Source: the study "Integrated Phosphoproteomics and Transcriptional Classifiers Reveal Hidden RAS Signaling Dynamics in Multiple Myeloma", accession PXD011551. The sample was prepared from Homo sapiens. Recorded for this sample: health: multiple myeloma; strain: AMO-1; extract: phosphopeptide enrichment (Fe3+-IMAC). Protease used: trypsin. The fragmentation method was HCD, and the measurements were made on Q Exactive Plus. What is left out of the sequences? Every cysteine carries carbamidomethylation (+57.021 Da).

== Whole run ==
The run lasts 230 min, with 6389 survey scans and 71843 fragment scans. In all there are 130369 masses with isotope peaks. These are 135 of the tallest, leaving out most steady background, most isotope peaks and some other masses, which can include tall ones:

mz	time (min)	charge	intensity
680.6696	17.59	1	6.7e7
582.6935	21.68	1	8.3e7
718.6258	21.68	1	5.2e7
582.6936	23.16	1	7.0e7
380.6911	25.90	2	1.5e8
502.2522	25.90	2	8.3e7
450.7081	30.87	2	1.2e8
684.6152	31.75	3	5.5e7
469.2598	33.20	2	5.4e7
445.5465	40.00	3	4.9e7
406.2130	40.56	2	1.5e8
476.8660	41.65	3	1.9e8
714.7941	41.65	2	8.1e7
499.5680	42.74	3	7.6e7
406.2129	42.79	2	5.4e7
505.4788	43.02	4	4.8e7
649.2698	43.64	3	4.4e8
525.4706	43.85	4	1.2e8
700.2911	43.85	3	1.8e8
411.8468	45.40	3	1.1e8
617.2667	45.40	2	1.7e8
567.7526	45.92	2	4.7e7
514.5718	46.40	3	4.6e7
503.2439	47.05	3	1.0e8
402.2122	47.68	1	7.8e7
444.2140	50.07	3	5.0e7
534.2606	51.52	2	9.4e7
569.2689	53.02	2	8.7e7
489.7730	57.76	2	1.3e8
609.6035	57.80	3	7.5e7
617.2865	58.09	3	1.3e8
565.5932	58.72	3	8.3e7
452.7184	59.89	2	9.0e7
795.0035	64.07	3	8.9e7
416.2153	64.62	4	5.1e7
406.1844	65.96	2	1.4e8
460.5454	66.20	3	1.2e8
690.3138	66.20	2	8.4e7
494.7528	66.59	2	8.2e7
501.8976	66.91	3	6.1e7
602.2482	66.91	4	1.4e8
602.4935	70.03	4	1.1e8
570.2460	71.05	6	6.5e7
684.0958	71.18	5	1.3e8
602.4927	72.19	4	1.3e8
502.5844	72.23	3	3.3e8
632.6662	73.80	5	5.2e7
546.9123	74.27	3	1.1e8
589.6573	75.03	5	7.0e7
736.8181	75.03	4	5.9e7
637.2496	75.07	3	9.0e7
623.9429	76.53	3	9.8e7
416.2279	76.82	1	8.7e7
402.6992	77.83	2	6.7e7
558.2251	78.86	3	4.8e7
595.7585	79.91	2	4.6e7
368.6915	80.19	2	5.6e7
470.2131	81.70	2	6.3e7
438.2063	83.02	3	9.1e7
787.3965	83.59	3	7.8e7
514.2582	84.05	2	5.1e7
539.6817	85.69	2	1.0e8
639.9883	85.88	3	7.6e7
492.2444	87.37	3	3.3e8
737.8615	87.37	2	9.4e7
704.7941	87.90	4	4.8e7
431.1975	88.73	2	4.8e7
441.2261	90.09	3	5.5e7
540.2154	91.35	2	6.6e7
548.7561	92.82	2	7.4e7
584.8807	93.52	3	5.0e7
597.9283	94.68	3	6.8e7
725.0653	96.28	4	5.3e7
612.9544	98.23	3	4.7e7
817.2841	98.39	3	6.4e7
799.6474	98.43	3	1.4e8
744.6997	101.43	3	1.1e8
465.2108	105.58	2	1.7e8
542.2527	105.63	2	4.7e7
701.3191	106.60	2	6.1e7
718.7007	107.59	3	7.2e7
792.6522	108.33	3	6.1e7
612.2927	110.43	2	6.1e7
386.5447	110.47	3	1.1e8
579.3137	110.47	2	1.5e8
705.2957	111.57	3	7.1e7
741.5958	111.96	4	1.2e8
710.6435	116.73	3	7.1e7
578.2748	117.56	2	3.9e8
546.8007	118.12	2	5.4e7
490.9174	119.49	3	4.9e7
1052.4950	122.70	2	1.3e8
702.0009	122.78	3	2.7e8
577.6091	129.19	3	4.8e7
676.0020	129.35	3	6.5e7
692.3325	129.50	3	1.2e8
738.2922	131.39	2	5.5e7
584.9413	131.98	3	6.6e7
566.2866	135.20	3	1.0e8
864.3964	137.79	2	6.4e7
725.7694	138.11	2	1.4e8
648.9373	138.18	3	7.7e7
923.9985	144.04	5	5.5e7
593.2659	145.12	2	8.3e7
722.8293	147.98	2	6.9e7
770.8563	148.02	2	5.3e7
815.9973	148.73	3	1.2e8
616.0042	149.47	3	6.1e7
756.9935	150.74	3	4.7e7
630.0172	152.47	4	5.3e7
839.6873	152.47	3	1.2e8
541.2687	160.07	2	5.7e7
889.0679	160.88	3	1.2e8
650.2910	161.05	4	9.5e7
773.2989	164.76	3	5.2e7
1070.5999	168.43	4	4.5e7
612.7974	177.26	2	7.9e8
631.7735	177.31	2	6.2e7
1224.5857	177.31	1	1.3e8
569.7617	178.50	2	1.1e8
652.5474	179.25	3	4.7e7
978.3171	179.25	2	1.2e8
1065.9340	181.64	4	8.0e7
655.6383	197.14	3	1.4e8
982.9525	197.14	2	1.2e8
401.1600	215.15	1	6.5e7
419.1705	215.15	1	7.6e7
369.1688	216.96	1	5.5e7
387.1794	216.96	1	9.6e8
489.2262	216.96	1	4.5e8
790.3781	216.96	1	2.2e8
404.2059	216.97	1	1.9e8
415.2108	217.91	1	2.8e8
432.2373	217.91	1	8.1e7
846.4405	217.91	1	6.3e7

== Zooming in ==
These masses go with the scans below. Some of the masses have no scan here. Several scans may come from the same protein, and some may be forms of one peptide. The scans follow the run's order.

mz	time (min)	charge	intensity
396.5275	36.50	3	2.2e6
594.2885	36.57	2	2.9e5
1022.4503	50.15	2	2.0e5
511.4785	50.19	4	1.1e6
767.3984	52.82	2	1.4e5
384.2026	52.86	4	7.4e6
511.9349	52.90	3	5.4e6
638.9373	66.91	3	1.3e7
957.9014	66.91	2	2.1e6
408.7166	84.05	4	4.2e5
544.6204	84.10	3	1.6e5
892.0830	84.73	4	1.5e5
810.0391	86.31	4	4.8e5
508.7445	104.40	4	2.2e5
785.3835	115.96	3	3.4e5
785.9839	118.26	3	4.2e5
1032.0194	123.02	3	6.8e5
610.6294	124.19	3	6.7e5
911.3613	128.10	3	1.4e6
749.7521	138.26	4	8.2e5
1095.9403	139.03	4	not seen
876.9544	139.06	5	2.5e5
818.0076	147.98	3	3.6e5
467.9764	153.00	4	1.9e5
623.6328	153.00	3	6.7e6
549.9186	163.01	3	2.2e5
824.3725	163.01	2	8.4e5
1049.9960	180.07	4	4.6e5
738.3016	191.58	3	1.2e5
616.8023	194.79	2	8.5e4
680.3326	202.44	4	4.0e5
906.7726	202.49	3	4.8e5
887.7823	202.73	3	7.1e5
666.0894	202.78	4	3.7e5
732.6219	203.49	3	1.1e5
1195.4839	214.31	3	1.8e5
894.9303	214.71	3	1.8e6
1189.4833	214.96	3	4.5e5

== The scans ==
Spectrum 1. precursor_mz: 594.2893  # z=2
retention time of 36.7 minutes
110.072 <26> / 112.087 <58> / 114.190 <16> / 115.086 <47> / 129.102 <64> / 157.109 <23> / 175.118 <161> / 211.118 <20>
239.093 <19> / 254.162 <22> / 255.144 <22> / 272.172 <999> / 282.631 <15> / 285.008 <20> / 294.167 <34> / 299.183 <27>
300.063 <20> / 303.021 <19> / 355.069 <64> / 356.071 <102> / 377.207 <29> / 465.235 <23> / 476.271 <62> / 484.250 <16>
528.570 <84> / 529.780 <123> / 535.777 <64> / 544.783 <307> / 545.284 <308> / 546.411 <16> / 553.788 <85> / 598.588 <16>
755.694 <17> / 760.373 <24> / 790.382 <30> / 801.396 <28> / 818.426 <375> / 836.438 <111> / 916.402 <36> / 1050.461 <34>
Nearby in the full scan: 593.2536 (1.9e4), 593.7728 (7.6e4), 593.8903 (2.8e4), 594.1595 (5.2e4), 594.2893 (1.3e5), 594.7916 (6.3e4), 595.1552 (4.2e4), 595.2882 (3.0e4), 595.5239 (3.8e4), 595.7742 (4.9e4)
Interpreted peaks: 272.17 y(2), 818.43 b(8)-H3PO4, 175.12 y(1), 476.27 b(4)-H3PO4, 112.09 immonium R-NH3, 916.40 b(8), 294.17 b(2), 377.21 b(3)-H3PO4, 110.07 immonium H, 157.11 y(1)-H2O, 254.16 y(2)-H2O, 255.14 y(2)-NH3
ID: RHT[Phospho]VGVADPR
Probability: 0.99
Source protein: Serine/threonine-protein kinase SIK3 (SIK3, Q9Y2K2)

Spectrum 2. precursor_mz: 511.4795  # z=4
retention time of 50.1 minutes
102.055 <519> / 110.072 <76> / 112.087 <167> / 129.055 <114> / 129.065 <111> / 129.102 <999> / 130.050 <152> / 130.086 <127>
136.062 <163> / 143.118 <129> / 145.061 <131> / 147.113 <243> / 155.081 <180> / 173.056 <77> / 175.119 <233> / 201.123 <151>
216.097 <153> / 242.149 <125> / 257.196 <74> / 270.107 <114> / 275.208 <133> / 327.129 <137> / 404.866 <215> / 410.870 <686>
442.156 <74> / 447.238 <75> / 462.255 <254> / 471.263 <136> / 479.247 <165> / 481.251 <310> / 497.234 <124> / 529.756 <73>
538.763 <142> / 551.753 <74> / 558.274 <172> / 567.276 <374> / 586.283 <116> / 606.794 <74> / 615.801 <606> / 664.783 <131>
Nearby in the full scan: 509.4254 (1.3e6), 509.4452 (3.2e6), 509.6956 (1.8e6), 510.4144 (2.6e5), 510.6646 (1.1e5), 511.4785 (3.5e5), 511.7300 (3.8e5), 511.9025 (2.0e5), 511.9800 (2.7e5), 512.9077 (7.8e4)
Interpreted peaks: 129.10 y(1)-H2O, 615.80 y(12)-H3PO4++, 102.06 immonium E, 567.28 y(11)-H3PO4++, 481.25 y(9)-H3PO4++, 147.11 y(1), 216.10 SGA internal, 538.76 y(10)-H3PO4++, 327.13 PGDG internal, 275.21 y(2), 664.78 y(12)++, 130.09 y(1)-NH3, 242.15 b(3), 497.23 b(6)-H2O, 586.28 b(7), 270.11 PGD internal, 129.07 b(2), 442.16 PGDGD internal, 257.20 y(2)-H2O
ID: AGLESGAEPGDGDS[Phospho]DTTKKK
Probability: 0.50
Lower-ranked matches: AGLESGAEPGDGDSDT[Phospho]TKKK, 0.25; AGLESGAEPGDGDSDTT[Phospho]KKK, 0.15
The fragments leave the site open.
Source protein: H/ACA ribonucleoprotein complex subunit DKC1 (DKC1, O60832)

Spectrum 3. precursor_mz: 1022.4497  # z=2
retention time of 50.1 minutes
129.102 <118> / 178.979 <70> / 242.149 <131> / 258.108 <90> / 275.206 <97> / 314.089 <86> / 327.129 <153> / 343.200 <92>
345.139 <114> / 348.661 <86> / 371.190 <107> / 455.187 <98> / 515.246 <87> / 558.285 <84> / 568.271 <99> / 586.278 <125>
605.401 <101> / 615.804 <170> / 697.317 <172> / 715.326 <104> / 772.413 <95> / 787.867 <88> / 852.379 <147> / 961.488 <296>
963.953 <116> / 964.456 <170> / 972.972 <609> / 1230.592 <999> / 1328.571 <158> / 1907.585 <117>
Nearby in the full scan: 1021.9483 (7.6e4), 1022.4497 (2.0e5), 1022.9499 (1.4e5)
Interpreted peaks: 1230.59 y(12)-H3PO4, 972.97 parent-H3PO4++, 961.49 y(9)-H3PO4, 697.32 b(8)-H2O, 615.80 y(12)-H3PO4++, 1328.57 y(12), 327.13 PGDG internal, 852.38 y(17)-H3PO4++, 242.15 b(3), 586.28 b(7), 129.10 y(1)-H2O, 345.14 ESGA internal, 371.19 b(4), 715.33 b(8), 605.40 y(5), 568.27 b(7)-H2O, 275.21 y(2), 343.20 a(4), 258.11 GAE internal, 787.87 y(16)-H3PO4++, 515.25 b(6), 558.29 a(7)
ID: AGLESGAEPGDGDS[Phospho]DTTKKK selected as M+1
Probability: 0.80
Source protein: H/ACA ribonucleoprotein complex subunit DKC1 (DKC1, O60832), if the peptide is right

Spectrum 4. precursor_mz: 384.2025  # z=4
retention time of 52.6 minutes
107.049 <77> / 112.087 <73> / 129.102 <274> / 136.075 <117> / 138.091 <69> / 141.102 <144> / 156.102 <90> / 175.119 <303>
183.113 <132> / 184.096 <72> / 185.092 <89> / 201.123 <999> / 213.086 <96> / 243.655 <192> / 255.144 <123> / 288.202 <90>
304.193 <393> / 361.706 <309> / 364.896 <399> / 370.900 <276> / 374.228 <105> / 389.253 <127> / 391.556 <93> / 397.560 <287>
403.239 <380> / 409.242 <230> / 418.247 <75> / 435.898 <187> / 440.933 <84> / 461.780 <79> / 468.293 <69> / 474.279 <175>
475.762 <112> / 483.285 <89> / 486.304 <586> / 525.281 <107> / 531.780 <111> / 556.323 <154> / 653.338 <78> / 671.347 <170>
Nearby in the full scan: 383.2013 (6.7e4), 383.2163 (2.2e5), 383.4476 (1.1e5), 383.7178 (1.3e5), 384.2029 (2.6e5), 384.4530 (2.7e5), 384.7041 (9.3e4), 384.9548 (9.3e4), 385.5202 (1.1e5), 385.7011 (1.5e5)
Interpreted peaks: 201.12 a(2), 486.30 y(4), 175.12 y(1), 397.56 y(9)+++, 243.66 y(4)++, 435.90 y(10)+++, 671.35 b(11)-H2O++, 389.25 y(3), 475.76 b(8)-H3PO4++, 531.78 y(8)++, 288.20 y(2), 653.34 y(10)++, 112.09 immonium R-NH3, 468.29 y(4)-H2O
ID: DLDKPRRS[Phospho]PTLR
Probability: 0.99
Source protein: Pre-mRNA-splicing factor 38A (PRPF38A, Q8NAV1)

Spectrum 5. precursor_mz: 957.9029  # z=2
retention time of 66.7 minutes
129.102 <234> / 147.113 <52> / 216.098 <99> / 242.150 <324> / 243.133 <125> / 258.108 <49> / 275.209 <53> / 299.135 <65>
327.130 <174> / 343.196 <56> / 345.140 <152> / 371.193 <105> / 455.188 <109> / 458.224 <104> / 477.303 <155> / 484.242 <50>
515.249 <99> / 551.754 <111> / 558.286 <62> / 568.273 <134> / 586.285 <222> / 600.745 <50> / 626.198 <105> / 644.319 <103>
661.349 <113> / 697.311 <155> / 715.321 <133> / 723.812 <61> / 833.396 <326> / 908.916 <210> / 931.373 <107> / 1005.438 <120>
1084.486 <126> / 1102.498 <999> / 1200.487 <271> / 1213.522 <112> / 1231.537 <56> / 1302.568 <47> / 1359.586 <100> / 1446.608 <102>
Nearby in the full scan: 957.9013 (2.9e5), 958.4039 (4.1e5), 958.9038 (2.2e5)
Interpreted peaks: 1102.50 y(11)-H3PO4, 833.40 y(8)-H3PO4, 242.15 b(3), 1200.49 y(11), 129.10 y(1)-H2O, 586.29 b(7), 908.92 parent-H3PO4++, 327.13 PGDG internal, 477.30 y(4), 697.31 b(8)-H2O, 345.14 ESGA internal, 568.27 b(7)-H2O, 715.32 b(8), 243.13 LE internal, 1005.44 y(10)-H3PO4, 661.35 y(6)-H3PO4, 551.75 y(11)-H3PO4++, 931.37 y(8), 371.19 b(4), 458.22 b(5), 1359.59 y(14)-H3PO4, 216.10 SGA internal, 515.25 b(6), 558.29 a(7), 723.81 y(15)-H3PO4++, 1231.54 y(12)-H3PO4, 343.20 a(4), 275.21 y(2), 147.11 y(1), 600.75 y(11)++, 258.11 GAE internal, 1302.57 y(13)-H3PO4
ID: AGLESGAEPGDGDS[Phospho]DTTKK
Probability: 0.98
Source protein: H/ACA ribonucleoprotein complex subunit DKC1 (DKC1, O60832)

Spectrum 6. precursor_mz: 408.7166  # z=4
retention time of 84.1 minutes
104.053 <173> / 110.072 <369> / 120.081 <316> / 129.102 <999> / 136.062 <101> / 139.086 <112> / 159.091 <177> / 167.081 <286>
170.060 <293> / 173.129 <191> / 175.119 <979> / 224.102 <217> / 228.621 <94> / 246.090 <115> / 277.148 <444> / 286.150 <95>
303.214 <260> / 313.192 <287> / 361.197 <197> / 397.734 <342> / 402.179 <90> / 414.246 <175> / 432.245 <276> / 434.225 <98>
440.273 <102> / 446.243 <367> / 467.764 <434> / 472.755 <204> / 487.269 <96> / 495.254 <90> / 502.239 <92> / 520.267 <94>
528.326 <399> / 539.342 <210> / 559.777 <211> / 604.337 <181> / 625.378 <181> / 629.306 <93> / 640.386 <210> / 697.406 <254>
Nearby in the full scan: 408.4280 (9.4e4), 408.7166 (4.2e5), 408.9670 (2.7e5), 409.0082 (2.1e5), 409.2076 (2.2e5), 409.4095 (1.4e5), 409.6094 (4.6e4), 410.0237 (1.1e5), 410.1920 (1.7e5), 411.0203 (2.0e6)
Interpreted peaks: 175.12 y(1), 467.76 y(9)-H3PO4++, 110.07 immonium H, 397.73 y(7)++, 432.25 y(8)-H3PO4++, 303.21 y(2), 697.41 y(6), 640.39 y(5), 539.34 y(4), 104.05 immonium M, 440.27 y(3), 487.27 b(4)
ID: LKMNIAS[Phospho]PGTVHKR
Probability: 0.99
Source protein: SNF-related serine/threonine-protein kinase (SNRK, Q9NRH2)

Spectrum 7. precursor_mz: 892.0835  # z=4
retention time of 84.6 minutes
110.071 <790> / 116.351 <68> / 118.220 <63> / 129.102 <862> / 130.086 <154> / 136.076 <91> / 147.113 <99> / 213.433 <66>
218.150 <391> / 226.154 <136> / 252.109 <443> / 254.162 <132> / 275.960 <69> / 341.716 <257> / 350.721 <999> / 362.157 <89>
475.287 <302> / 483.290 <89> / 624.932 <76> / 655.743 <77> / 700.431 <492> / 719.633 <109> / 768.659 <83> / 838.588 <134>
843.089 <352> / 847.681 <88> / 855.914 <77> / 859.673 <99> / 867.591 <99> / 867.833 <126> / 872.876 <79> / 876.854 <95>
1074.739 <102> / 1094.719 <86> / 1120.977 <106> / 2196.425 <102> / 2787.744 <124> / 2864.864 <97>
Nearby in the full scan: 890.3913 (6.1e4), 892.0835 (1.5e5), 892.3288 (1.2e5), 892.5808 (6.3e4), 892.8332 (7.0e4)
Interpreted peaks: 350.72 y(6)++, 129.10 y(1)-H2O, 110.07 immonium H, 700.43 y(6), 252.11 b(2), 218.15 y(2), 475.29 y(4), 341.72 y(6)-H2O++, 130.09 y(1)-NH3, 226.15 PK internal, 147.11 y(1), 2864.86 b(24), 136.08 immonium Y, 483.29 PKKE internal, 362.16 b(3)-H2O
ID: HNQGDS[Phospho]DDDVEETHPM[Oxidation]DGNDS[Phospho]DYDPKKEAK selected as M+1
Probability: 0.30
Lower-ranked matches: HNQGDS[Phospho]DDDVEET[Phospho]HPM[Oxidation]DGNDSDYDPKKEAK selected as M+1, 0.15; HNQGDS[Phospho]DDDVEETHPM[Oxidation]DGNDSDY[Phospho]DPKKEAK selected as M+1, 0.05
The fragments leave the site open.
Source protein: REST corepressor 3 (RCOR3, Q9P2K3), if the peptide is right

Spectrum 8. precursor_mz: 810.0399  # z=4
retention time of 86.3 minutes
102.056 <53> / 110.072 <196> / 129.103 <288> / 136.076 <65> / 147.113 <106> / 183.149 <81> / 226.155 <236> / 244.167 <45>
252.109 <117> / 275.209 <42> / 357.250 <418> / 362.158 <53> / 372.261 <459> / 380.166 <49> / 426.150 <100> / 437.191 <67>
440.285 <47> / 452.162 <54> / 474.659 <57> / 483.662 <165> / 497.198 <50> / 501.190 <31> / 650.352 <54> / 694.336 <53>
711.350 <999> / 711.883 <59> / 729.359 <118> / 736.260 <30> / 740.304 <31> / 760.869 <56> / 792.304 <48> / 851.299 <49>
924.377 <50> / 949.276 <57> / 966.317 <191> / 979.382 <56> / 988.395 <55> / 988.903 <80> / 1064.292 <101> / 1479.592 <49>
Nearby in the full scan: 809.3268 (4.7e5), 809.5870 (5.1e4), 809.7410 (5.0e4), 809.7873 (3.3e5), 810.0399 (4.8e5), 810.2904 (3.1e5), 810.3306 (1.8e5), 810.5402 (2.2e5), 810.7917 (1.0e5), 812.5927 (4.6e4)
Interpreted peaks: 372.26 y(3), 129.10 y(1)-H2O, 226.16 PK internal, 110.07 immonium H, 966.32 b(9)-H3PO4, 483.66 b(9)-H3PO4++, 252.11 b(2), 147.11 y(1), 1064.29 b(9), 426.15 b(8)-H3PO4++, 988.90 y(17)-H3PO4++ isotope, 437.19 b(4), 136.08 immonium Y, 949.28 b(8), 988.40 y(17)-H3PO4++, 650.35 y(5), 362.16 b(3)-H2O, 102.06 immonium E, 497.20 EETH internal, 380.17 b(3), 851.30 b(8)-H3PO4, 1479.59 y(13)-H3PO4, 275.21 y(2), 740.30 y(13)-H3PO4++, 736.26 b(7)-H3PO4
ID: HNQGDS[Phospho]DDDVEETHPM[Oxidation]DGNDS[Phospho]DYDPKK selected as M+1
Probability: 0.80
Lower-ranked matches: HNQGDS[Phospho]DDDVEET[Phospho]HPM[Oxidation]DGNDSDYDPKK selected as M+1, 0.05
The fragments leave the site open.
Source protein: REST corepressor 3 (RCOR3, Q9P2K3)

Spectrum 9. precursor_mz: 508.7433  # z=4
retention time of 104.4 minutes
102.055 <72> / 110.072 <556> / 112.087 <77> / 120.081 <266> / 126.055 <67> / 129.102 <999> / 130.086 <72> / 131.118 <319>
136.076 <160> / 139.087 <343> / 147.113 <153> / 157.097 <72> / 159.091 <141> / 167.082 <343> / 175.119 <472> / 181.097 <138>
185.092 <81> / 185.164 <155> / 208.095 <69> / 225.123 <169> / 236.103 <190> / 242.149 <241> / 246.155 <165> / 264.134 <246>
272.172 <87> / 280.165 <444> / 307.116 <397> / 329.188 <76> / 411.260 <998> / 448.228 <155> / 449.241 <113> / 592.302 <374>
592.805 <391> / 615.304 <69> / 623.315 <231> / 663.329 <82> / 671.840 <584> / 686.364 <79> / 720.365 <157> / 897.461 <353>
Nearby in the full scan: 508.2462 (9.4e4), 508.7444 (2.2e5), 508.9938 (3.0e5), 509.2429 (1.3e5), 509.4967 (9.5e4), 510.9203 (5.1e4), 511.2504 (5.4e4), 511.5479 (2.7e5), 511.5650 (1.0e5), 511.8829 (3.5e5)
Interpreted peaks: 671.84 y(11)++, 110.07 immonium H, 175.12 y(1), 592.30 b(6)-H3PO4, 897.46 y(7), 120.08 immonium F, 242.15 b(2), 623.32 y(10)++, 225.12 b(2)-NH3, 720.37 y(12)++, 448.23 y(11)+++, 449.24 y(7)++, 663.33 y(11)-NH3++, 686.36 y(5), 112.09 immonium R-NH3
ID: IQPSS[Phospho]PPPNHPNNHLFR
Probability: 0.70
Lower-ranked matches: IQPS[Phospho]SPPPNHPNNHLFR, 0.20
The fragments leave the site open.
Source protein: Serine/threonine-protein kinase SIK3 (SIK3, Q9Y2K2)

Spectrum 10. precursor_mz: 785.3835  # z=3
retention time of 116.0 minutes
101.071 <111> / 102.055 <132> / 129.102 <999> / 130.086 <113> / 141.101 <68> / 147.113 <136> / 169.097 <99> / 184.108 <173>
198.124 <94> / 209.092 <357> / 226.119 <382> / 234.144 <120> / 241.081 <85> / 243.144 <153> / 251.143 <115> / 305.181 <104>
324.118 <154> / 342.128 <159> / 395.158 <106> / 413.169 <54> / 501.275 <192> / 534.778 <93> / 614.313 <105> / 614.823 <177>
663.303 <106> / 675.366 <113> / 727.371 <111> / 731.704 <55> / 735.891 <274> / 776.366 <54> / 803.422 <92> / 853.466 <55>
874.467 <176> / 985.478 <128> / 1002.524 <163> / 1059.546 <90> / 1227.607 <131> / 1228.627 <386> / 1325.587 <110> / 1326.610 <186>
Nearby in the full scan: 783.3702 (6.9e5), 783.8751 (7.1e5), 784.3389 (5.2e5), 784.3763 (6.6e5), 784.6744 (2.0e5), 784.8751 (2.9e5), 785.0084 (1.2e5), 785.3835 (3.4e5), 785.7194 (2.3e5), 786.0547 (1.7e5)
Interpreted peaks: 129.10 y(1)-H2O, 874.47 y(9), 1002.52 y(10), 147.11 y(1), 102.06 immonium E, 985.48 y(10)-NH3, 675.37 y(7), 130.09 y(1)-NH3, 727.37 b(13)-H3PO4++, 101.07 immonium Q, 305.18 y(3), 534.78 b(9)-H3PO4++, 803.42 y(8), 776.37 b(13)++
ID: S[Phospho]RKQSEELQSVQAQEGALGTK
Probability: 0.70
Lower-ranked matches: SRKQS[Phospho]EELQSVQAQEGALGTK, 0.15
The fragments leave the site open.
Source protein: Centromere protein O (CENPO, Q9BU64)

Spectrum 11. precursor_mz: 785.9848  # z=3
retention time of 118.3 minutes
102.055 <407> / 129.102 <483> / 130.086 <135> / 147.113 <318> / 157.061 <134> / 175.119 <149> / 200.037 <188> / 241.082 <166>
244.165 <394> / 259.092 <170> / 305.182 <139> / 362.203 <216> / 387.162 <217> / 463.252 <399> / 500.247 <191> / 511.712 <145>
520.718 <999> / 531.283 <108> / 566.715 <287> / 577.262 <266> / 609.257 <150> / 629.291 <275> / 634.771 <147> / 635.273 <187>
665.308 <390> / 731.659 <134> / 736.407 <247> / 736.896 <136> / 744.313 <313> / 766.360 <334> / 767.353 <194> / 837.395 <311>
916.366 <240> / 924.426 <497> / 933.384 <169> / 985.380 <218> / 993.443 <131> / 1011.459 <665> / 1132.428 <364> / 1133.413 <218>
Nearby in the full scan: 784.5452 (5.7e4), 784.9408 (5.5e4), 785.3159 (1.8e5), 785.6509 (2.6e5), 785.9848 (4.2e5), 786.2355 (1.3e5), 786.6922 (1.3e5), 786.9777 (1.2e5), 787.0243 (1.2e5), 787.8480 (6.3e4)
Interpreted peaks: 1011.46 y(11), 924.43 y(10), 129.10 y(1)-H2O, 102.06 immonium E, 463.25 y(5), 665.31 y(7), 1132.43 b(10)-H3PO4, 766.36 y(8), 147.11 y(1), 744.31 b(6), 837.40 y(9), 566.72 b(10)-H3PO4++, 629.29 b(5), 916.37 b(8), 985.38 b(9)-H3PO4, 387.16 b(3), 362.20 y(4), 500.25 b(4), 305.18 y(3), 130.09 y(1)-NH3, 993.44 y(11)-H2O
ID: RDDIEDGDS[Phospho]M[Oxidation]ISSATSDTGSAK selected as M+2
Probability: 0.99
Source protein: Protein polybromo-1 (PBRM1, Q86U86)

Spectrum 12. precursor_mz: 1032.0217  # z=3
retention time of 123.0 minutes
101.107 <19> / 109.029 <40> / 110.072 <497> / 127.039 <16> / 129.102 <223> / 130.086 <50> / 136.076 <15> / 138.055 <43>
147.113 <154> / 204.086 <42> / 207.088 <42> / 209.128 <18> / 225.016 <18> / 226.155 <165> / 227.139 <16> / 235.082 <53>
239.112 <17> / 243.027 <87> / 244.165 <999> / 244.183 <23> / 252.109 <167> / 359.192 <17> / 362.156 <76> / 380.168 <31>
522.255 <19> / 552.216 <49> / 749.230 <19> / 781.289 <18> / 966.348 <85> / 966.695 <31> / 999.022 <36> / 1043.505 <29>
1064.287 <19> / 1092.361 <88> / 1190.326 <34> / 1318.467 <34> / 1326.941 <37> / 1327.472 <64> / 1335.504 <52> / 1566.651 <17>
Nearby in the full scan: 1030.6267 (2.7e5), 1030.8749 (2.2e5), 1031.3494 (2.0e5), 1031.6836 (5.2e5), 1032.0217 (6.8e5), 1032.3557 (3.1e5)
Interpreted peaks: 244.17 y(2), 110.07 immonium H, 129.10 y(1)-H2O, 252.11 b(2), 226.16 y(2)-H2O, 147.11 y(1), 362.16 b(3)-H2O, 235.08 b(2)-NH3, 1335.50 y(12)-H3PO4, 130.09 y(1)-NH3, 552.22 b(5), 380.17 b(3), 522.26 y(4), 1064.29 b(9), 101.11 immonium K, 781.29 b(14)-H3PO4++, 239.11 TH internal, 359.19 y(3), 227.14 y(2)-NH3, 136.08 immonium Y
ID: HNQGDS[Phospho]DDDVEETHPMDGNDS[Phospho]DYDPK selected as M+2
Probability: 0.85
Source protein: REST corepressor 3 (RCOR3, Q9P2K3)

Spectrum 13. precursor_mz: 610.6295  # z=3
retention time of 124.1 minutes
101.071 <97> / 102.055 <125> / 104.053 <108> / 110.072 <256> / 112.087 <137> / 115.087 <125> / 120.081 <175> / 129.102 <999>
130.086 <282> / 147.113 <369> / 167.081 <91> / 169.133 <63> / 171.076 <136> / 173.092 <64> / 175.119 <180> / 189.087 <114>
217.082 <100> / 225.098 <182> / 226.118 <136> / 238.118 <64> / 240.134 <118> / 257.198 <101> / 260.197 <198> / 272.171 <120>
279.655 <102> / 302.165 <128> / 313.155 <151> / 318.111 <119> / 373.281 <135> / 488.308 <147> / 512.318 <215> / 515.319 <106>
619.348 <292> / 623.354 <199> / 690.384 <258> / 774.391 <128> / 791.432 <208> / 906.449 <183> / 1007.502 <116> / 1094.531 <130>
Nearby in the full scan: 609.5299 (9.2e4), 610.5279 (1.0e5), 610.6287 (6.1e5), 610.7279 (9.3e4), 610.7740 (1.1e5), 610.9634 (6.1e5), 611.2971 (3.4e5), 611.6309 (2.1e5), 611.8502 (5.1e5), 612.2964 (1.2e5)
Interpreted peaks: 129.10 b(2)++, 147.11 y(1), 619.35 y(5), 130.09 y(1)-NH3, 690.38 y(6), 791.43 y(7), 260.20 y(2), 488.31 y(4), 171.08 ST-H2O internal, 226.12 PQ internal, 373.28 y(3), 1094.53 y(10), 318.11 AMD internal, 1007.50 y(9), 189.09 ST internal, 104.05 immonium M, 257.20 b(2), 217.08 TD internal, 101.07 immonium Q, 173.09 TA internal
ID: KKSS[Phospho]PQSTDTAMDLLK
Probability: 0.70
Lower-ranked matches: KKS[Phospho]SPQSTDTAMDLLK, 0.25
The fragments leave the site open.
Source protein: HMG domain-containing protein 4 (HMGXB4, Q9UGU5)

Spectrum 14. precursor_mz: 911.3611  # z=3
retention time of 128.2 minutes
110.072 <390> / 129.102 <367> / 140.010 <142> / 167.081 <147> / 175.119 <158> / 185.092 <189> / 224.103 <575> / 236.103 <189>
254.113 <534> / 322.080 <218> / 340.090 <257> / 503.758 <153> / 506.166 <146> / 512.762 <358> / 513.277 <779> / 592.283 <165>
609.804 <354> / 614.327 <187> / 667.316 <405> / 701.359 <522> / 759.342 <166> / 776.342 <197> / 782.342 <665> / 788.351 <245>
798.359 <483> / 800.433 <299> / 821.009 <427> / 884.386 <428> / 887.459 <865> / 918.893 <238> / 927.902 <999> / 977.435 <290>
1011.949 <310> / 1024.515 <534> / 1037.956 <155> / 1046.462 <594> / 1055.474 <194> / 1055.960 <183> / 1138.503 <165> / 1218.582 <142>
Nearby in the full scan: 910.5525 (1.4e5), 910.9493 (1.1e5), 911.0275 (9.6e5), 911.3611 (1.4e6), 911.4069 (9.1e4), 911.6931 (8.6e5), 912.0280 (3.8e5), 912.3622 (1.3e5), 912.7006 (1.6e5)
Interpreted peaks: 927.90 y(18)++, 887.46 y(9), 513.28 y(5), 1024.52 y(10), 701.36 y(7), 798.36 y(15)++, 884.39 y(17)++, 667.32 y(13)++, 110.07 immonium H, 512.76 y(10)++, 609.80 y(12)++, 1011.95 y(20)-H3PO4++, 800.43 y(8), 977.44 y(19)++, 340.09 b(3), 918.89 y(18)-H2O++, 322.08 b(3)-H2O, 1055.47 y(21)-H3PO4++, 185.09 PS internal, 614.33 y(6), 175.12 y(1), 503.76 y(10)-H2O++, 167.08 PS-H2O internal, 506.17 b(5)-H2O, 1218.58 y(12)
ID: ATS[Phospho]PSSS[Phospho]VSGDFDDGHHSVSTPGPSR selected as M+1
Probability: 0.70
Lower-ranked matches: ATS[Phospho]PSS[Phospho]SVSGDFDDGHHSVSTPGPSR selected as M+1, 0.05; AT[Phospho]SPSSS[Phospho]VSGDFDDGHHSVSTPGPSR selected as M+1, 0.05
The fragments leave the site open.
Source protein: Protein polybromo-1 (PBRM1, Q86U86)

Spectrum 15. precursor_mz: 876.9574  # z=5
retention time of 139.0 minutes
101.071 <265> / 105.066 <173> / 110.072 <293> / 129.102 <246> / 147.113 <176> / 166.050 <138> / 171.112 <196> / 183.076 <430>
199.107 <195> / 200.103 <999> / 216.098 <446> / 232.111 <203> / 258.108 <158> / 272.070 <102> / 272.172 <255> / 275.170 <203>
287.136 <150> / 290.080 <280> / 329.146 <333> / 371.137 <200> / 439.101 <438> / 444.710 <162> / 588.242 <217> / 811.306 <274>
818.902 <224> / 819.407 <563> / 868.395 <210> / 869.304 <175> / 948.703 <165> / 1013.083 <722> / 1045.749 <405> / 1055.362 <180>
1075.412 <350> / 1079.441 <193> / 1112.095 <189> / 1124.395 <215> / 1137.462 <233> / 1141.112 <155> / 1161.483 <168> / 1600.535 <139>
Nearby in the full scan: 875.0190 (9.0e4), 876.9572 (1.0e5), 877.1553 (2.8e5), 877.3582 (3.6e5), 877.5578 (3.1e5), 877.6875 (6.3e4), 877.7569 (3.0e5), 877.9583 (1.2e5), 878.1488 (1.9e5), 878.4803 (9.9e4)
Interpreted peaks: 200.10 b(2), 216.10 SQ internal, 183.08 b(2)-NH3, 1045.75 y(27)+++, 1075.41 y(19)-H3PO4++, 329.15 b(3), 110.07 immonium H, 290.08 EC internal, 811.31 y(7), 101.07 immonium Q, 129.10 y(1)-H2O, 588.24 b(5), 1124.40 y(19)++, 275.17 y(3), 171.11 PT-CO internal, 199.11 PT internal, 1079.44 y(28)+++, 1055.36 y(9), 147.11 y(1), 869.30 y(15)-H3PO4++, 258.11 QE internal, 287.14 SQA internal, 1600.54 y(14)-H3PO4, 272.07 EC-H2O internal
ID: AQECVSQASSPTPPHGYAHQPALMHSES[Phospho]MEEDCSCEGAK
Probability: 0.55
Lower-ranked matches: AQECVSQASSPTPPHGYAHQPALMHS[Phospho]ESMEEDCSCEGAK, 0.30
The fragments leave the site open.
Source protein: Serine/threonine-protein kinase SIK3 (SIK3, Q9Y2K2)

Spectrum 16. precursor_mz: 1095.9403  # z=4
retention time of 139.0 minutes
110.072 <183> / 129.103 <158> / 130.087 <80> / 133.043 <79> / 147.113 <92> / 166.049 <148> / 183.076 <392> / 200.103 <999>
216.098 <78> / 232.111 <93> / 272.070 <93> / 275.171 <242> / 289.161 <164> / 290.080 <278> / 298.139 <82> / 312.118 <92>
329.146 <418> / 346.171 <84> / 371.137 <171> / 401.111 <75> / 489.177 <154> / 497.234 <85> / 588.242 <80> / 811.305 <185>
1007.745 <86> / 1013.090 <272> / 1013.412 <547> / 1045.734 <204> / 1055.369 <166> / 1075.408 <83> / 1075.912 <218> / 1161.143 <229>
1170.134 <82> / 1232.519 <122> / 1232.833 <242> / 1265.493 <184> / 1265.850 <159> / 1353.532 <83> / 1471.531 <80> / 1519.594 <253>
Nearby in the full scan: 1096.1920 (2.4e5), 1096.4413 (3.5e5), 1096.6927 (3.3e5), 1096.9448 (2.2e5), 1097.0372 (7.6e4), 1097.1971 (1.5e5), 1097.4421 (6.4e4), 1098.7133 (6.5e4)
Interpreted peaks: 200.10 b(2), 329.15 b(3), 183.08 b(2)-NH3, 290.08 EC internal, 1519.59 y(26)++, 275.17 y(3), 1045.73 y(27)+++, 811.31 y(7), 110.07 immonium H, 1055.37 y(9), 129.10 y(1)-H2O, 489.18 b(4), 272.07 EC-H2O internal, 147.11 y(1), 312.12 b(3)-NH3, 1353.53 y(24)-H3PO4++, 1075.41 y(19)-H3PO4++, 130.09 y(1)-NH3, 588.24 b(5), 133.04 immonium C(cam), 216.10 SQ internal
ID: AQECVSQASSPTPPHGYAHQPALMHSES[Phospho]MEEDCSCEGAK
Probability: 0.40
Lower-ranked matches: AQECVSQASSPTPPHGYAHQPALMHS[Phospho]ESMEEDCSCEGAK, 0.30; AQECVSQASS[Phospho]PTPPHGYAHQPALMHSESMEEDCSCEGAK, 0.10
The fragments leave the site open.
Source protein: Serine/threonine-protein kinase SIK3 (SIK3, Q9Y2K2), if the peptide is right

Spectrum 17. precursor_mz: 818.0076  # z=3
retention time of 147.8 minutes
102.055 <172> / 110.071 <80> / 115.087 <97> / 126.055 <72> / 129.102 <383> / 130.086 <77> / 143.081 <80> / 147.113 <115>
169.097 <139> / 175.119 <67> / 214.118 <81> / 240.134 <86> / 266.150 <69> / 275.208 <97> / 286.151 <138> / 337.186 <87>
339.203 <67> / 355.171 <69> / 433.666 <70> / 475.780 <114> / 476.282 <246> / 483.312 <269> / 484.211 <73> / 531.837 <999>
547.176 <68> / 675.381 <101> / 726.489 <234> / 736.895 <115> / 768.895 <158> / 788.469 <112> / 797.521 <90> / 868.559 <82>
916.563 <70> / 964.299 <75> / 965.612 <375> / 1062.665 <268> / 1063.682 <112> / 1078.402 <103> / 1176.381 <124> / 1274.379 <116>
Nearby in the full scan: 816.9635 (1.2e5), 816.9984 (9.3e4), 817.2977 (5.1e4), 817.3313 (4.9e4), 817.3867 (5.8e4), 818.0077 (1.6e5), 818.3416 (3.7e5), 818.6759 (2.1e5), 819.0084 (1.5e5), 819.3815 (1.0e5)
Interpreted peaks: 531.84 y(10)++, 129.10 y(1)-H2O, 965.61 y(9), 483.31 y(9)++, 1062.67 y(10), 726.49 y(6), 102.06 immonium E, 169.10 PA internal, 286.15 b(2), 147.11 y(1), 115.09 AA-CO internal, 275.21 y(2), 797.52 y(7), 337.19 PPAA internal, 240.13 PAA internal, 868.56 y(8), 143.08 AA internal, 130.09 y(1)-NH3, 484.21 b(4)-H3PO4, 266.15 PPA internal, 355.17 b(3)-H3PO4, 339.20 PQL internal
ID: RES[Phospho]ES[Phospho]ESDET[Phospho]PPAAPQLIKK
Probability: 0.30
Lower-ranked matches: RES[Phospho]ES[Phospho]ES[Phospho]DETPPAAPQLIKK, 0.30; RES[Phospho]ESES[Phospho]DET[Phospho]PPAAPQLIKK, 0.30
The fragments leave the site open.
Source protein: H/ACA ribonucleoprotein complex subunit DKC1 (DKC1, O60832)

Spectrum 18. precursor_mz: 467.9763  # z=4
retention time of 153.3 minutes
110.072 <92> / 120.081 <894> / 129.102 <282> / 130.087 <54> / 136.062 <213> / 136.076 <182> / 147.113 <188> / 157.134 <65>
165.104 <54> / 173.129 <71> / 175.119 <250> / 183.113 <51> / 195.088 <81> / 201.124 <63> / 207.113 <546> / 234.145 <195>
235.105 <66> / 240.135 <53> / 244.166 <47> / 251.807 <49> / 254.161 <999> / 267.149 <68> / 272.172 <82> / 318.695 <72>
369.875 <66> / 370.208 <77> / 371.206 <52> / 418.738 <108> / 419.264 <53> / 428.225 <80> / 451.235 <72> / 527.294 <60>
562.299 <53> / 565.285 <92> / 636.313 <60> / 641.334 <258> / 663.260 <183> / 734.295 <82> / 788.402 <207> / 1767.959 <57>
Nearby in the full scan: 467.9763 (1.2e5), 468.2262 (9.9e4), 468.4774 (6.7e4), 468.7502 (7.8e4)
Interpreted peaks: 254.16 b(2), 120.08 immonium F, 207.11 SF-CO internal, 129.10 y(1)-H2O, 641.33 y(6), 788.40 y(7), 234.15 y(2), 147.11 y(1), 663.26 b(5), 110.07 immonium H, 565.29 b(5)-H3PO4, 734.30 b(6), 195.09 GH internal, 428.23 y(4), 173.13 IS-CO internal, 235.11 SF internal, 201.12 IS internal, 527.29 y(5), 130.09 y(1)-NH3, 371.21 y(3), 183.11 IS-H2O internal
ID: RPS[Phospho]QNAISFFNVGHSK
Probability: 0.99
Source protein: Oxysterol-binding protein-related protein 11 (OSBPL11, Q9BXB4)

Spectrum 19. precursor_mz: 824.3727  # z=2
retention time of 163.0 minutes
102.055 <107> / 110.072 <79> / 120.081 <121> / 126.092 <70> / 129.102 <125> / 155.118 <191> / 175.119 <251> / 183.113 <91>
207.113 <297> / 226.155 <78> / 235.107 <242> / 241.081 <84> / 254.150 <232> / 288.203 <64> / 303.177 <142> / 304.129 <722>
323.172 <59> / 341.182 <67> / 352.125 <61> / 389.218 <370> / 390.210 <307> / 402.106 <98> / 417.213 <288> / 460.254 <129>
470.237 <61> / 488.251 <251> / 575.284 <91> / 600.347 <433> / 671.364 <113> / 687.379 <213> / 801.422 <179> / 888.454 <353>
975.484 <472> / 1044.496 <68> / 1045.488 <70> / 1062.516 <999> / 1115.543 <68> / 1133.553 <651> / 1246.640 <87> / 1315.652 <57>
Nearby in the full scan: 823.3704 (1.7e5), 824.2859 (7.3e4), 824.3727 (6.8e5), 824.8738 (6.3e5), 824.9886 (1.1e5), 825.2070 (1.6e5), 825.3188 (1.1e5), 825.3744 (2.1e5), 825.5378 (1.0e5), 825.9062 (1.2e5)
Interpreted peaks: 1062.52 y(10), 304.13 b(3)-H3PO4, 1133.55 y(11), 975.48 y(9), 600.35 y(5), 888.45 y(8), 390.21 y(3), 207.11 a(2), 417.21 b(4)-H3PO4, 175.12 y(1), 488.25 y(9)++, 235.11 b(2), 687.38 y(6), 801.42 y(7), 303.18 y(2), 120.08 immonium F, 402.11 b(3), 575.28 b(6)-H3PO4, 1246.64 y(12), 1045.49 y(10)-NH3, 1115.54 y(11)-H2O, 352.13 S[Phospho]LA internal, 1315.65 y(13)-H3PO4
ID: SFS[Phospho]LASSSNSPISQR
Probability: 0.98
Source protein: Oxysterol-binding protein-related protein 11 (OSBPL11, Q9BXB4)

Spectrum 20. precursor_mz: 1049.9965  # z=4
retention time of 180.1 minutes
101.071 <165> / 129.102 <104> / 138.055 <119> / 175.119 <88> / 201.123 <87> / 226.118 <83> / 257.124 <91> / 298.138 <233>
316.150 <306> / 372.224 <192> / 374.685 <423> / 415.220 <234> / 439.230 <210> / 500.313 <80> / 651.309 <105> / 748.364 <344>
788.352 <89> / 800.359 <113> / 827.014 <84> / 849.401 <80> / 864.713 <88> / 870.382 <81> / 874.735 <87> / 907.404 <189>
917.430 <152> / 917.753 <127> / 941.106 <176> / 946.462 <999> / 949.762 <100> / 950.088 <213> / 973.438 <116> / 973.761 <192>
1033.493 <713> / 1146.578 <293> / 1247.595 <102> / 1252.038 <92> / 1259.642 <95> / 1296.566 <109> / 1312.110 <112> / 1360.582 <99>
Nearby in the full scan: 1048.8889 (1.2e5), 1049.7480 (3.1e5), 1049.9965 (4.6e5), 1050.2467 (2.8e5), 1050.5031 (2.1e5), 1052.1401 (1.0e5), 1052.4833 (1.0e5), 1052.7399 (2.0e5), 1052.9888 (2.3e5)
Interpreted peaks: 946.46 y(8), 1033.49 y(9), 374.69 y(6)++, 748.36 y(6), 1146.58 y(10), 439.23 y(3), 101.07 a(1), 1296.57 b(24)-NH3++, 651.31 y(5), 1360.58 b(25)-NH3++, 257.12 QQ internal, 175.12 y(1), 201.12 LS internal, 226.12 QP internal, 870.38 b(24)+++, 849.40 y(7)
ID: QLSADSAEAHSAHQQPPHYTTS[Phospho]ALQQALLSPTPPDYTR selected as M+2
Probability: 0.20
Lower-ranked matches: QLSADS[Phospho]AEAHSAHQQPPHYTTSALQQALLSPTPPDYTR selected as M+2, 0.15; QLS[Phospho]ADSAEAHSAHQQPPHYTTSALQQALLSPTPPDYTR selected as M+2, 0.15; QLSADSAEAHS[Phospho]AHQQPPHYTTSALQQALLSPTPPDYTR selected as M+2, 0.15
The fragments leave the site open.
Source protein: a variant or close relative of Serine/threonine-protein kinase SIK3 (SIK3, Q9Y2K2), if the peptide is right

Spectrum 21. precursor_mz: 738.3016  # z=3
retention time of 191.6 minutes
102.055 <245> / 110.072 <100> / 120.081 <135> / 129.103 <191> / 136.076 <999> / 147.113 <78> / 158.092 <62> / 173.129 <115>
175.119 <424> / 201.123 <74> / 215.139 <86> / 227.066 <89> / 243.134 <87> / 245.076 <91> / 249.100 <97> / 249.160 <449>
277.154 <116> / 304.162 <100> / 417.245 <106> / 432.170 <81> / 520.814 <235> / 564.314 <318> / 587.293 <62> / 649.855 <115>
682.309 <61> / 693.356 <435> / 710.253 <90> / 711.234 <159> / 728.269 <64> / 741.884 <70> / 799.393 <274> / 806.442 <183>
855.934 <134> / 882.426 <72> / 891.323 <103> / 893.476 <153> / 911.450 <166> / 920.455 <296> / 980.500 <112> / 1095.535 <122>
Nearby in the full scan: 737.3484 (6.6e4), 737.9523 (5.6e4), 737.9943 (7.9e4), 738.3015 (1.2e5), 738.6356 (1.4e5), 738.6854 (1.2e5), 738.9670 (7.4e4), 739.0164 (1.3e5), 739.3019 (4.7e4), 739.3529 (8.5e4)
Interpreted peaks: 136.08 immonium Y, 693.36 y(5), 175.12 y(1), 564.31 y(4), 102.06 immonium E, 806.44 y(6), 893.48 y(7), 120.08 immonium F, 1095.54 y(9), 173.13 SL-CO internal, 980.50 y(8), 417.25 y(3), 891.32 b(7)-H3PO4, 304.16 y(2), 110.07 immonium H, 249.10 b(2)-NH3, 245.08 ED internal, 227.07 ED-H2O internal, 243.13 LE internal, 215.14 LE-CO internal, 201.12 SL internal, 728.27 b(6)-H3PO4, 158.09 y(1)-NH3
ID: QHDYS[Phospho]DYEDSSLEFLER
Probability: 0.85
Lower-ranked matches: QHDYSDY[Phospho]EDSSLEFLER, 0.05
The fragments leave the site open.
Source protein: PHD finger protein 20-like protein 1 (PHF20L1, A8MW92)

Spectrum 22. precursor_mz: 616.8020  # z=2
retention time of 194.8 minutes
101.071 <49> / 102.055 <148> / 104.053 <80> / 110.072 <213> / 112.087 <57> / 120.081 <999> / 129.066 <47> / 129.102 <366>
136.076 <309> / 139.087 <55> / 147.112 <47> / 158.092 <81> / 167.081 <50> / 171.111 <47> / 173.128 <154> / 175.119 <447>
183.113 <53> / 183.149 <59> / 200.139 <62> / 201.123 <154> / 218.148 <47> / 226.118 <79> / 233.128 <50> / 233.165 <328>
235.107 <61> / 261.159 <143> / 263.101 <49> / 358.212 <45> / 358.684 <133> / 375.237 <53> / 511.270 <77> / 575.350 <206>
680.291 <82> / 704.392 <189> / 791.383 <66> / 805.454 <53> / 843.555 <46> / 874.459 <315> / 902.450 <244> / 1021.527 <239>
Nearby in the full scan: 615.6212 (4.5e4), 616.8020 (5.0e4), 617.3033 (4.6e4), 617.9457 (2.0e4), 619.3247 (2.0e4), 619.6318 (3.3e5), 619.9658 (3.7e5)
Interpreted peaks: 120.08 immonium F, 175.12 y(1), 233.17 a(2), 874.46 y(8)-H3PO4, 1021.53 y(9)-H3PO4, 575.35 y(5), 704.39 y(6), 201.12 SL internal, 173.13 SL-CO internal, 102.06 immonium E, 261.16 b(2), 158.09 y(1)-NH3, 511.27 y(9)-H3PO4++, 112.09 immonium R-NH3, 183.11 SL-H2O internal, 375.24 y(3), 358.21 y(3)-NH3
ID: IFS[Phospho]TESLLSR
Probability: 0.95
Lower-ranked matches: IFST[Phospho]ESLLSR, 0.05
The fragments leave the site open.
Source protein: Lymphocyte transmembrane adapter 1 (LAX1, Q8IWV1)

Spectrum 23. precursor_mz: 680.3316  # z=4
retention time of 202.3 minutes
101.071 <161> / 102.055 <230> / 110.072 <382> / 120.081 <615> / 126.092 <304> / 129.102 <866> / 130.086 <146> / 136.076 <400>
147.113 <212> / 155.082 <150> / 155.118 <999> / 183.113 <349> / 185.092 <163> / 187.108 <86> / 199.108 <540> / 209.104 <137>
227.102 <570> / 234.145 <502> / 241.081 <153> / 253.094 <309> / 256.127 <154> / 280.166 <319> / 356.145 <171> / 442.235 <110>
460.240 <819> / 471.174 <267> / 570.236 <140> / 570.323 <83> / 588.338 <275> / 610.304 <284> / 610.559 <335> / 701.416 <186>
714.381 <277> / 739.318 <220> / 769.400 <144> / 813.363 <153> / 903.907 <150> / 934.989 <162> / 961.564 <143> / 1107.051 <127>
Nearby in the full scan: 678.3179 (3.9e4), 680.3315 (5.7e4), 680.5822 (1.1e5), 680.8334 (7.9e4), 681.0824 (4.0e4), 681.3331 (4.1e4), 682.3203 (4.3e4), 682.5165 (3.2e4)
Interpreted peaks: 129.10 y(1)-H2O, 460.24 y(4), 120.08 immonium F, 227.10 PE internal, 199.11 PE-CO internal, 234.15 y(2), 110.07 immonium H, 183.11 b(2)-H3PO4, 610.56 y(21)++++ isotope, 280.17 b(3)-H3PO4, 253.09 a(2), 610.30 y(21)++++, 714.38 y(12)++, 588.34 y(5), 471.17 PEED internal, 102.06 immonium E, 147.11 y(1), 701.42 y(6), 356.15 PEE internal, 934.99 y(16)++, 101.07 immonium Q, 903.91 b(16)-H3PO4++, 130.09 y(1)-NH3, 769.40 y(13)-H2O++, 961.56 y(8), 570.24 PEEDV internal, 209.10 HA internal, 442.24 y(4)-H2O, 570.32 y(5)-H2O
ID: S[Phospho]LPEEDVAEIQHAEEFLIKPESK
Probability: 0.99
Source protein: H/ACA ribonucleoprotein complex subunit DKC1 (DKC1, O60832)

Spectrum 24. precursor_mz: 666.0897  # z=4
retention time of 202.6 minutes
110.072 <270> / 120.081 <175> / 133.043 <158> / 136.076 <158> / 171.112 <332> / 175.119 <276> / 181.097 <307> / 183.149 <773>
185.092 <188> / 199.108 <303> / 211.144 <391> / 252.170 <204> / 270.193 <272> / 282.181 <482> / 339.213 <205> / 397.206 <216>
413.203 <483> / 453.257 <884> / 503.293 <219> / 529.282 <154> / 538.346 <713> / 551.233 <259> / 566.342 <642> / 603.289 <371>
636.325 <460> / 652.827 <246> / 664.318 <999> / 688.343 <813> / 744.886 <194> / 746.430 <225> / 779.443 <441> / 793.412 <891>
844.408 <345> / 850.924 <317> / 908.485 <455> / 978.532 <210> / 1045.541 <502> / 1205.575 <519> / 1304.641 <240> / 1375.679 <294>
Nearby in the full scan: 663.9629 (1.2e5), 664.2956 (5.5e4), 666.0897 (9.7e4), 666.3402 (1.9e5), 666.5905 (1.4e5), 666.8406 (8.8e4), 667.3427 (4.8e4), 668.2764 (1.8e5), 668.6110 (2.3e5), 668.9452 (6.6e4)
Interpreted peaks: 664.32 b(5), 793.41 y(13)++, 453.26 b(4)-H3PO4, 688.34 y(11)++, 183.15 LP-CO internal, 566.34 b(5)-H3PO4, 1205.58 y(9), 1045.54 y(8), 413.20 PTVD internal, 282.18 PIA internal, 636.33 a(5), 908.49 y(7), 779.44 y(6), 211.14 LP internal, 603.29 y(9)++, 844.41 b(7)-H2O, 171.11 AV internal, 850.92 y(14)++, 181.10 PT-H2O internal, 199.11 PT internal, 1375.68 y(11), 175.12 y(1), 270.19 b(2), 110.07 immonium H, 551.23 b(4), 652.83 y(10)++, 1304.64 y(10), 503.29 y(4), 397.21 DPIA internal, 978.53 b(9)-H3PO4, 339.21 b(3)-H3PO4, 744.89 y(12)++, 133.04 immonium C(cam), 136.08 immonium Y, 529.28 y(13)+++
ID: RLS[Phospho]NLPTVDPIAVCHELYNTIR
Probability: 0.99
Source protein: Protein polybromo-1 (PBRM1, Q86U86)

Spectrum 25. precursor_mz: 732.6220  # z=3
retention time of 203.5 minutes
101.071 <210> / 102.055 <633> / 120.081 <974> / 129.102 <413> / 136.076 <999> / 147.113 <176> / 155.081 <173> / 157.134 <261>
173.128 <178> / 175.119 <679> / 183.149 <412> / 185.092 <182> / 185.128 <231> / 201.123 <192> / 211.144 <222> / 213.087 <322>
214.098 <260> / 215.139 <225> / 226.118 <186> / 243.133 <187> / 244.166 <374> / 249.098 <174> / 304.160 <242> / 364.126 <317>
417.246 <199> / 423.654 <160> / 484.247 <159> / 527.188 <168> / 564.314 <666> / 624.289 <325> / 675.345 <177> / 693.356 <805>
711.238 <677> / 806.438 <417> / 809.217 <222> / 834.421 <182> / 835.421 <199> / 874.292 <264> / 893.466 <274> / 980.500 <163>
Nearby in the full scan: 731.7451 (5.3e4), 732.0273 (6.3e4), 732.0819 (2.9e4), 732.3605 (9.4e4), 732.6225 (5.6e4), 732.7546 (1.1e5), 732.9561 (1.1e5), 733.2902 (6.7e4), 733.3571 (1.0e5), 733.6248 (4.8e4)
Compared with scan 21, this peptide measures about 17.04 Da lighter. Shared peaks include that scan's y(1), y(2), y(3), y(4), y(5), y(6), y(7) and y(8).
Interpreted peaks: 136.08 immonium Y, 120.08 immonium F, 693.36 y(5), 175.12 y(1), 711.24 b(6)-H3PO4, 564.31 y(4), 102.06 immonium E, 806.44 y(6), 364.13 b(3), 893.47 y(7), 874.29 b(7)-H3PO4, 304.16 y(2), 215.14 LE-CO internal, 809.22 b(6), 101.07 immonium Q, 417.25 y(3), 201.12 SL internal, 243.13 LE internal, 173.13 SL-CO internal, 675.35 y(5)-H2O, 249.10 b(2), 527.19 b(4), 980.50 y(8)
ID: [Gln->pyro-Glu]-QHDYS[Phospho]DYEDSSLEFLER
Probability: 0.98
Source protein: PHD finger protein 20-like protein 1 (PHF20L1, A8MW92)

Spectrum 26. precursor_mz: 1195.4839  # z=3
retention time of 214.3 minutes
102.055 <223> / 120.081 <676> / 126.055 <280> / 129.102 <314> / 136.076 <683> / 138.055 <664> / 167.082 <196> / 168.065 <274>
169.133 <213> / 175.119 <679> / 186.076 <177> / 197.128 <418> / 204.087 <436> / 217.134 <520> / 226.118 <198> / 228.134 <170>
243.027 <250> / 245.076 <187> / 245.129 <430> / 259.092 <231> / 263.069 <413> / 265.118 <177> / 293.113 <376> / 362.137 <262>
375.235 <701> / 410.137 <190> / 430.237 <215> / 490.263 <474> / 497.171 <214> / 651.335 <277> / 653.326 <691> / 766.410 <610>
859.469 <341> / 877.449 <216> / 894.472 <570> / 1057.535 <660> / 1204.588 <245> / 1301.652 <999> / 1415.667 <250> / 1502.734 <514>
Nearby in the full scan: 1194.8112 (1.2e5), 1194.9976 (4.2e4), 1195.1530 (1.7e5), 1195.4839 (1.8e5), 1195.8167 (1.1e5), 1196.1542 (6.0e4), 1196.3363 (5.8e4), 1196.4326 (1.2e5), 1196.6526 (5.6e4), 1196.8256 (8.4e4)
Interpreted peaks: 1301.65 y(10), 375.24 y(3), 653.33 y(5), 136.08 immonium Y, 175.12 y(1), 120.08 immonium F, 1057.54 y(8), 766.41 y(6), 894.47 y(7), 217.13 PF-CO internal, 1502.73 y(12), 490.26 y(4), 245.13 PF internal, 263.07 M[Oxidation]D internal, 293.11 b(2), 651.34 y(10)++, 362.14 M[Oxidation]DV internal, 1204.59 y(9), 259.09 EE internal, 102.06 immonium E, 877.45 y(7)-NH3, 497.17 SFM[Oxidation]D internal, 410.14 FM[Oxidation]D internal, 265.12 a(2)
ID: YEEGES[Phospho]EAES[Phospho]ITSFM[Oxidation]DVSNPFYQLYDTVR selected as M+2
Probability: 0.30
Lower-ranked matches: YEEGES[Phospho]EAESITS[Phospho]FM[Oxidation]DVSNPFYQLYDTVR selected as M+2, 0.20; YEEGESEAES[Phospho]ITS[Phospho]FM[Oxidation]DVSNPFYQLYDTVR selected as M+2, 0.15; YEEGES[Phospho]EAESIT[Phospho]SFM[Oxidation]DVSNPFYQLYDTVR selected as M+2, 0.10
The fragments leave the site open.
Source protein: Protein polybromo-1 (PBRM1, Q86U86), if the peptide is right

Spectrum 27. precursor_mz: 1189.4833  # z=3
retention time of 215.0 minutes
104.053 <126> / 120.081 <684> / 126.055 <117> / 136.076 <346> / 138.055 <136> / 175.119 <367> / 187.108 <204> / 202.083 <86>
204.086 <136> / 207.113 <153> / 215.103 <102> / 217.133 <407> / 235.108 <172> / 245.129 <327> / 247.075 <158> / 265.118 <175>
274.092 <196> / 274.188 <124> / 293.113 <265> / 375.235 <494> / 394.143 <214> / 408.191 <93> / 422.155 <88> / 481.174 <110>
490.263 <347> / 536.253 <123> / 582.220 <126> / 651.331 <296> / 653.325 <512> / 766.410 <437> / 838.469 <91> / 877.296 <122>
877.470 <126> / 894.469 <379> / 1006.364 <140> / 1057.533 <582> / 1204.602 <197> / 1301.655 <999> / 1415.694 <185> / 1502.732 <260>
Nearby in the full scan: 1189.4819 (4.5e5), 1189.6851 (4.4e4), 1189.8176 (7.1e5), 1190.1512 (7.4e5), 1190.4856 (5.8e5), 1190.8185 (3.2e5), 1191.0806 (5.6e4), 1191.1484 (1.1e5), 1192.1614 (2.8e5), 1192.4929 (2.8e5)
Interpreted peaks: 1301.66 y(10), 120.08 immonium F, 1057.53 y(8), 653.33 y(5), 375.24 y(3), 766.41 y(6), 217.13 PF-CO internal, 894.47 y(7), 175.12 y(1), 490.26 y(4), 136.08 immonium Y, 245.13 PF internal, 651.33 y(10)++, 293.11 b(2), 1502.73 y(12), 394.14 FMD internal, 187.11 VS internal, 1204.60 y(9), 1415.69 y(11), 265.12 a(2), 247.08 MD internal, 1006.36 b(9)-H3PO4, 104.05 immonium M, 274.19 y(2), 536.25 PFYQ internal, 215.10 DV internal, 408.19 PFY internal, 422.16 b(3), 202.08 SN internal
ID: YEEGES[Phospho]EAESITS[Phospho]FMDVSNPFYQLYDTVR
Probability: 0.35
Lower-ranked matches: YEEGES[Phospho]EAES[Phospho]ITSFMDVSNPFYQLYDTVR, 0.30; YEEGES[Phospho]EAESIT[Phospho]SFMDVSNPFYQLYDTVR, 0.20; YEEGESEAES[Phospho]ITS[Phospho]FMDVSNPFYQLYDTVR, 0.05
The fragments leave the site open.
Source protein: Protein polybromo-1 (PBRM1, Q86U86)

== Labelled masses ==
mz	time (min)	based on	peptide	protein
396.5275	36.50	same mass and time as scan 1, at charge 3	RHT[Phospho]VGVADPR	SIK3
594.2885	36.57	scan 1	RHT[Phospho]VGVADPR	SIK3
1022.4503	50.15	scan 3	AGLESGAEPGDGDS[Phospho]DTTKKK selected as M+1 (uncertain)	DKC1, if the peptide is right
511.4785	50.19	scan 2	AGLESGAEPGDGDS[Phospho]DTTKKK (site uncertain)	DKC1
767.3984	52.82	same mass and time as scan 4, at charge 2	DLDKPRRS[Phospho]PTLR	PRPF38A
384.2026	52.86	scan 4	DLDKPRRS[Phospho]PTLR	PRPF38A
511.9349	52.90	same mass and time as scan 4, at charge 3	DLDKPRRS[Phospho]PTLR	PRPF38A
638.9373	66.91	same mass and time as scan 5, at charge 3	AGLESGAEPGDGDS[Phospho]DTTKK	DKC1
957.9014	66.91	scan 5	AGLESGAEPGDGDS[Phospho]DTTKK	DKC1
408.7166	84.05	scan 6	LKMNIAS[Phospho]PGTVHKR	SNRK
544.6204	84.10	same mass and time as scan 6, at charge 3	LKMNIAS[Phospho]PGTVHKR	SNRK
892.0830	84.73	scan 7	HNQGDS[Phospho]DDDVEETHPM[Oxidation]DGNDS[Phospho]DYDPKKEAK selected as M+1 (only a guess)	RCOR3, if the peptide is right
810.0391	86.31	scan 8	HNQGDS[Phospho]DDDVEETHPM[Oxidation]DGNDS[Phospho]DYDPKK selected as M+1 (site uncertain)	RCOR3
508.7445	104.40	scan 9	IQPSS[Phospho]PPPNHPNNHLFR (site uncertain)	SIK3
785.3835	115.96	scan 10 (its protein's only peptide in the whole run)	S[Phospho]RKQSEELQSVQAQEGALGTK (site uncertain)	CENPO (rests on one peptide)
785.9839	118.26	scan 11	RDDIEDGDS[Phospho]M[Oxidation]ISSATSDTGSAK selected as M+2	PBRM1
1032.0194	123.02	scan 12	HNQGDS[Phospho]DDDVEETHPMDGNDS[Phospho]DYDPK selected as M+2	RCOR3
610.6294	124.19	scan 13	KKSS[Phospho]PQSTDTAMDLLK (site uncertain)	HMGXB4
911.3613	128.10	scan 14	ATS[Phospho]PSSS[Phospho]VSGDFDDGHHSVSTPGPSR selected as M+1 (site uncertain)	PBRM1
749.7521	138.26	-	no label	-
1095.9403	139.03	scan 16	AQECVSQASSPTPPHGYAHQPALMHSES[Phospho]MEEDCSCEGAK (only a guess)	SIK3, if the peptide is right
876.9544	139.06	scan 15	AQECVSQASSPTPPHGYAHQPALMHSES[Phospho]MEEDCSCEGAK (site uncertain)	SIK3
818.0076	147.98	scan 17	RES[Phospho]ES[Phospho]ESDET[Phospho]PPAAPQLIKK (site uncertain)	DKC1
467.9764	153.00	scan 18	RPS[Phospho]QNAISFFNVGHSK	OSBPL11
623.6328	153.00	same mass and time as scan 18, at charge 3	RPS[Phospho]QNAISFFNVGHSK	OSBPL11
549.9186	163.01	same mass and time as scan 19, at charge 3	SFS[Phospho]LASSSNSPISQR	OSBPL11
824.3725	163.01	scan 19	SFS[Phospho]LASSSNSPISQR	OSBPL11
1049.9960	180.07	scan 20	QLSADSAEAHSAHQQPPHYTTS[Phospho]ALQQALLSPTPPDYTR selected as M+2 (only a guess)	a variant or close relative of SIK3, if the peptide is right
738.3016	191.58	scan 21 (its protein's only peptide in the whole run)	QHDYS[Phospho]DYEDSSLEFLER (site uncertain)	PHF20L1 (rests on one peptide)
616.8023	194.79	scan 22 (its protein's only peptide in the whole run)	IFS[Phospho]TESLLSR (site uncertain)	LAX1 (rests on one peptide)
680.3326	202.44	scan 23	S[Phospho]LPEEDVAEIQHAEEFLIKPESK	DKC1
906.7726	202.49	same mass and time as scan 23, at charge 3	S[Phospho]LPEEDVAEIQHAEEFLIKPESK	DKC1
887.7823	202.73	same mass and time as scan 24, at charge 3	RLS[Phospho]NLPTVDPIAVCHELYNTIR	PBRM1
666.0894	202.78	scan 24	RLS[Phospho]NLPTVDPIAVCHELYNTIR	PBRM1
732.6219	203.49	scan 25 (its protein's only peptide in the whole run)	[Gln->pyro-Glu]-QHDYS[Phospho]DYEDSSLEFLER	PHF20L1 (rests on one peptide)
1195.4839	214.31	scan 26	YEEGES[Phospho]EAES[Phospho]ITSFM[Oxidation]DVSNPFYQLYDTVR selected as M+2 (only a guess)	PBRM1, if the peptide is right
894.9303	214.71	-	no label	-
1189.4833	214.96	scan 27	YEEGES[Phospho]EAESITS[Phospho]FMDVSNPFYQLYDTVR (site uncertain)	PBRM1

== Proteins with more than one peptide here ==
- Scans 1, 9 and 15: 3 peptides of Serine/threonine-protein kinase SIK3 (SIK3, Q9Y2K2). These scans cover residues 467-476, 727-743 and 1067-1105 of its 1321 residues. Scans 16 and 20 may belong here too.
- Scans 2, 5, 17 and 23: 4 peptides of H/ACA ribonucleoprotein complex subunit DKC1 (DKC1, O60832). These scans cover residues 21-43, 449-468 and 481-500 of its 514 residues. Scan 3 may belong here too.
- Scans 8 and 12: 2 peptides of REST corepressor 3 (RCOR3, Q9P2K3). These scans cover residues 151-177 of its 495 residues. Scan 7 may belong here too.
- Scans 11, 14, 24 and 27: 4 peptides of Protein polybromo-1 (PBRM1, Q86U86). These scans cover residues 8-33, 37-58, 366-394 and 490-511 of its 1689 residues. Scan 26 may belong here too.
- Scans 18 and 19: 2 peptides of Oxysterol-binding protein-related protein 11 (OSBPL11, Q9BXB4). These scans cover residues 172-202 of its 747 residues.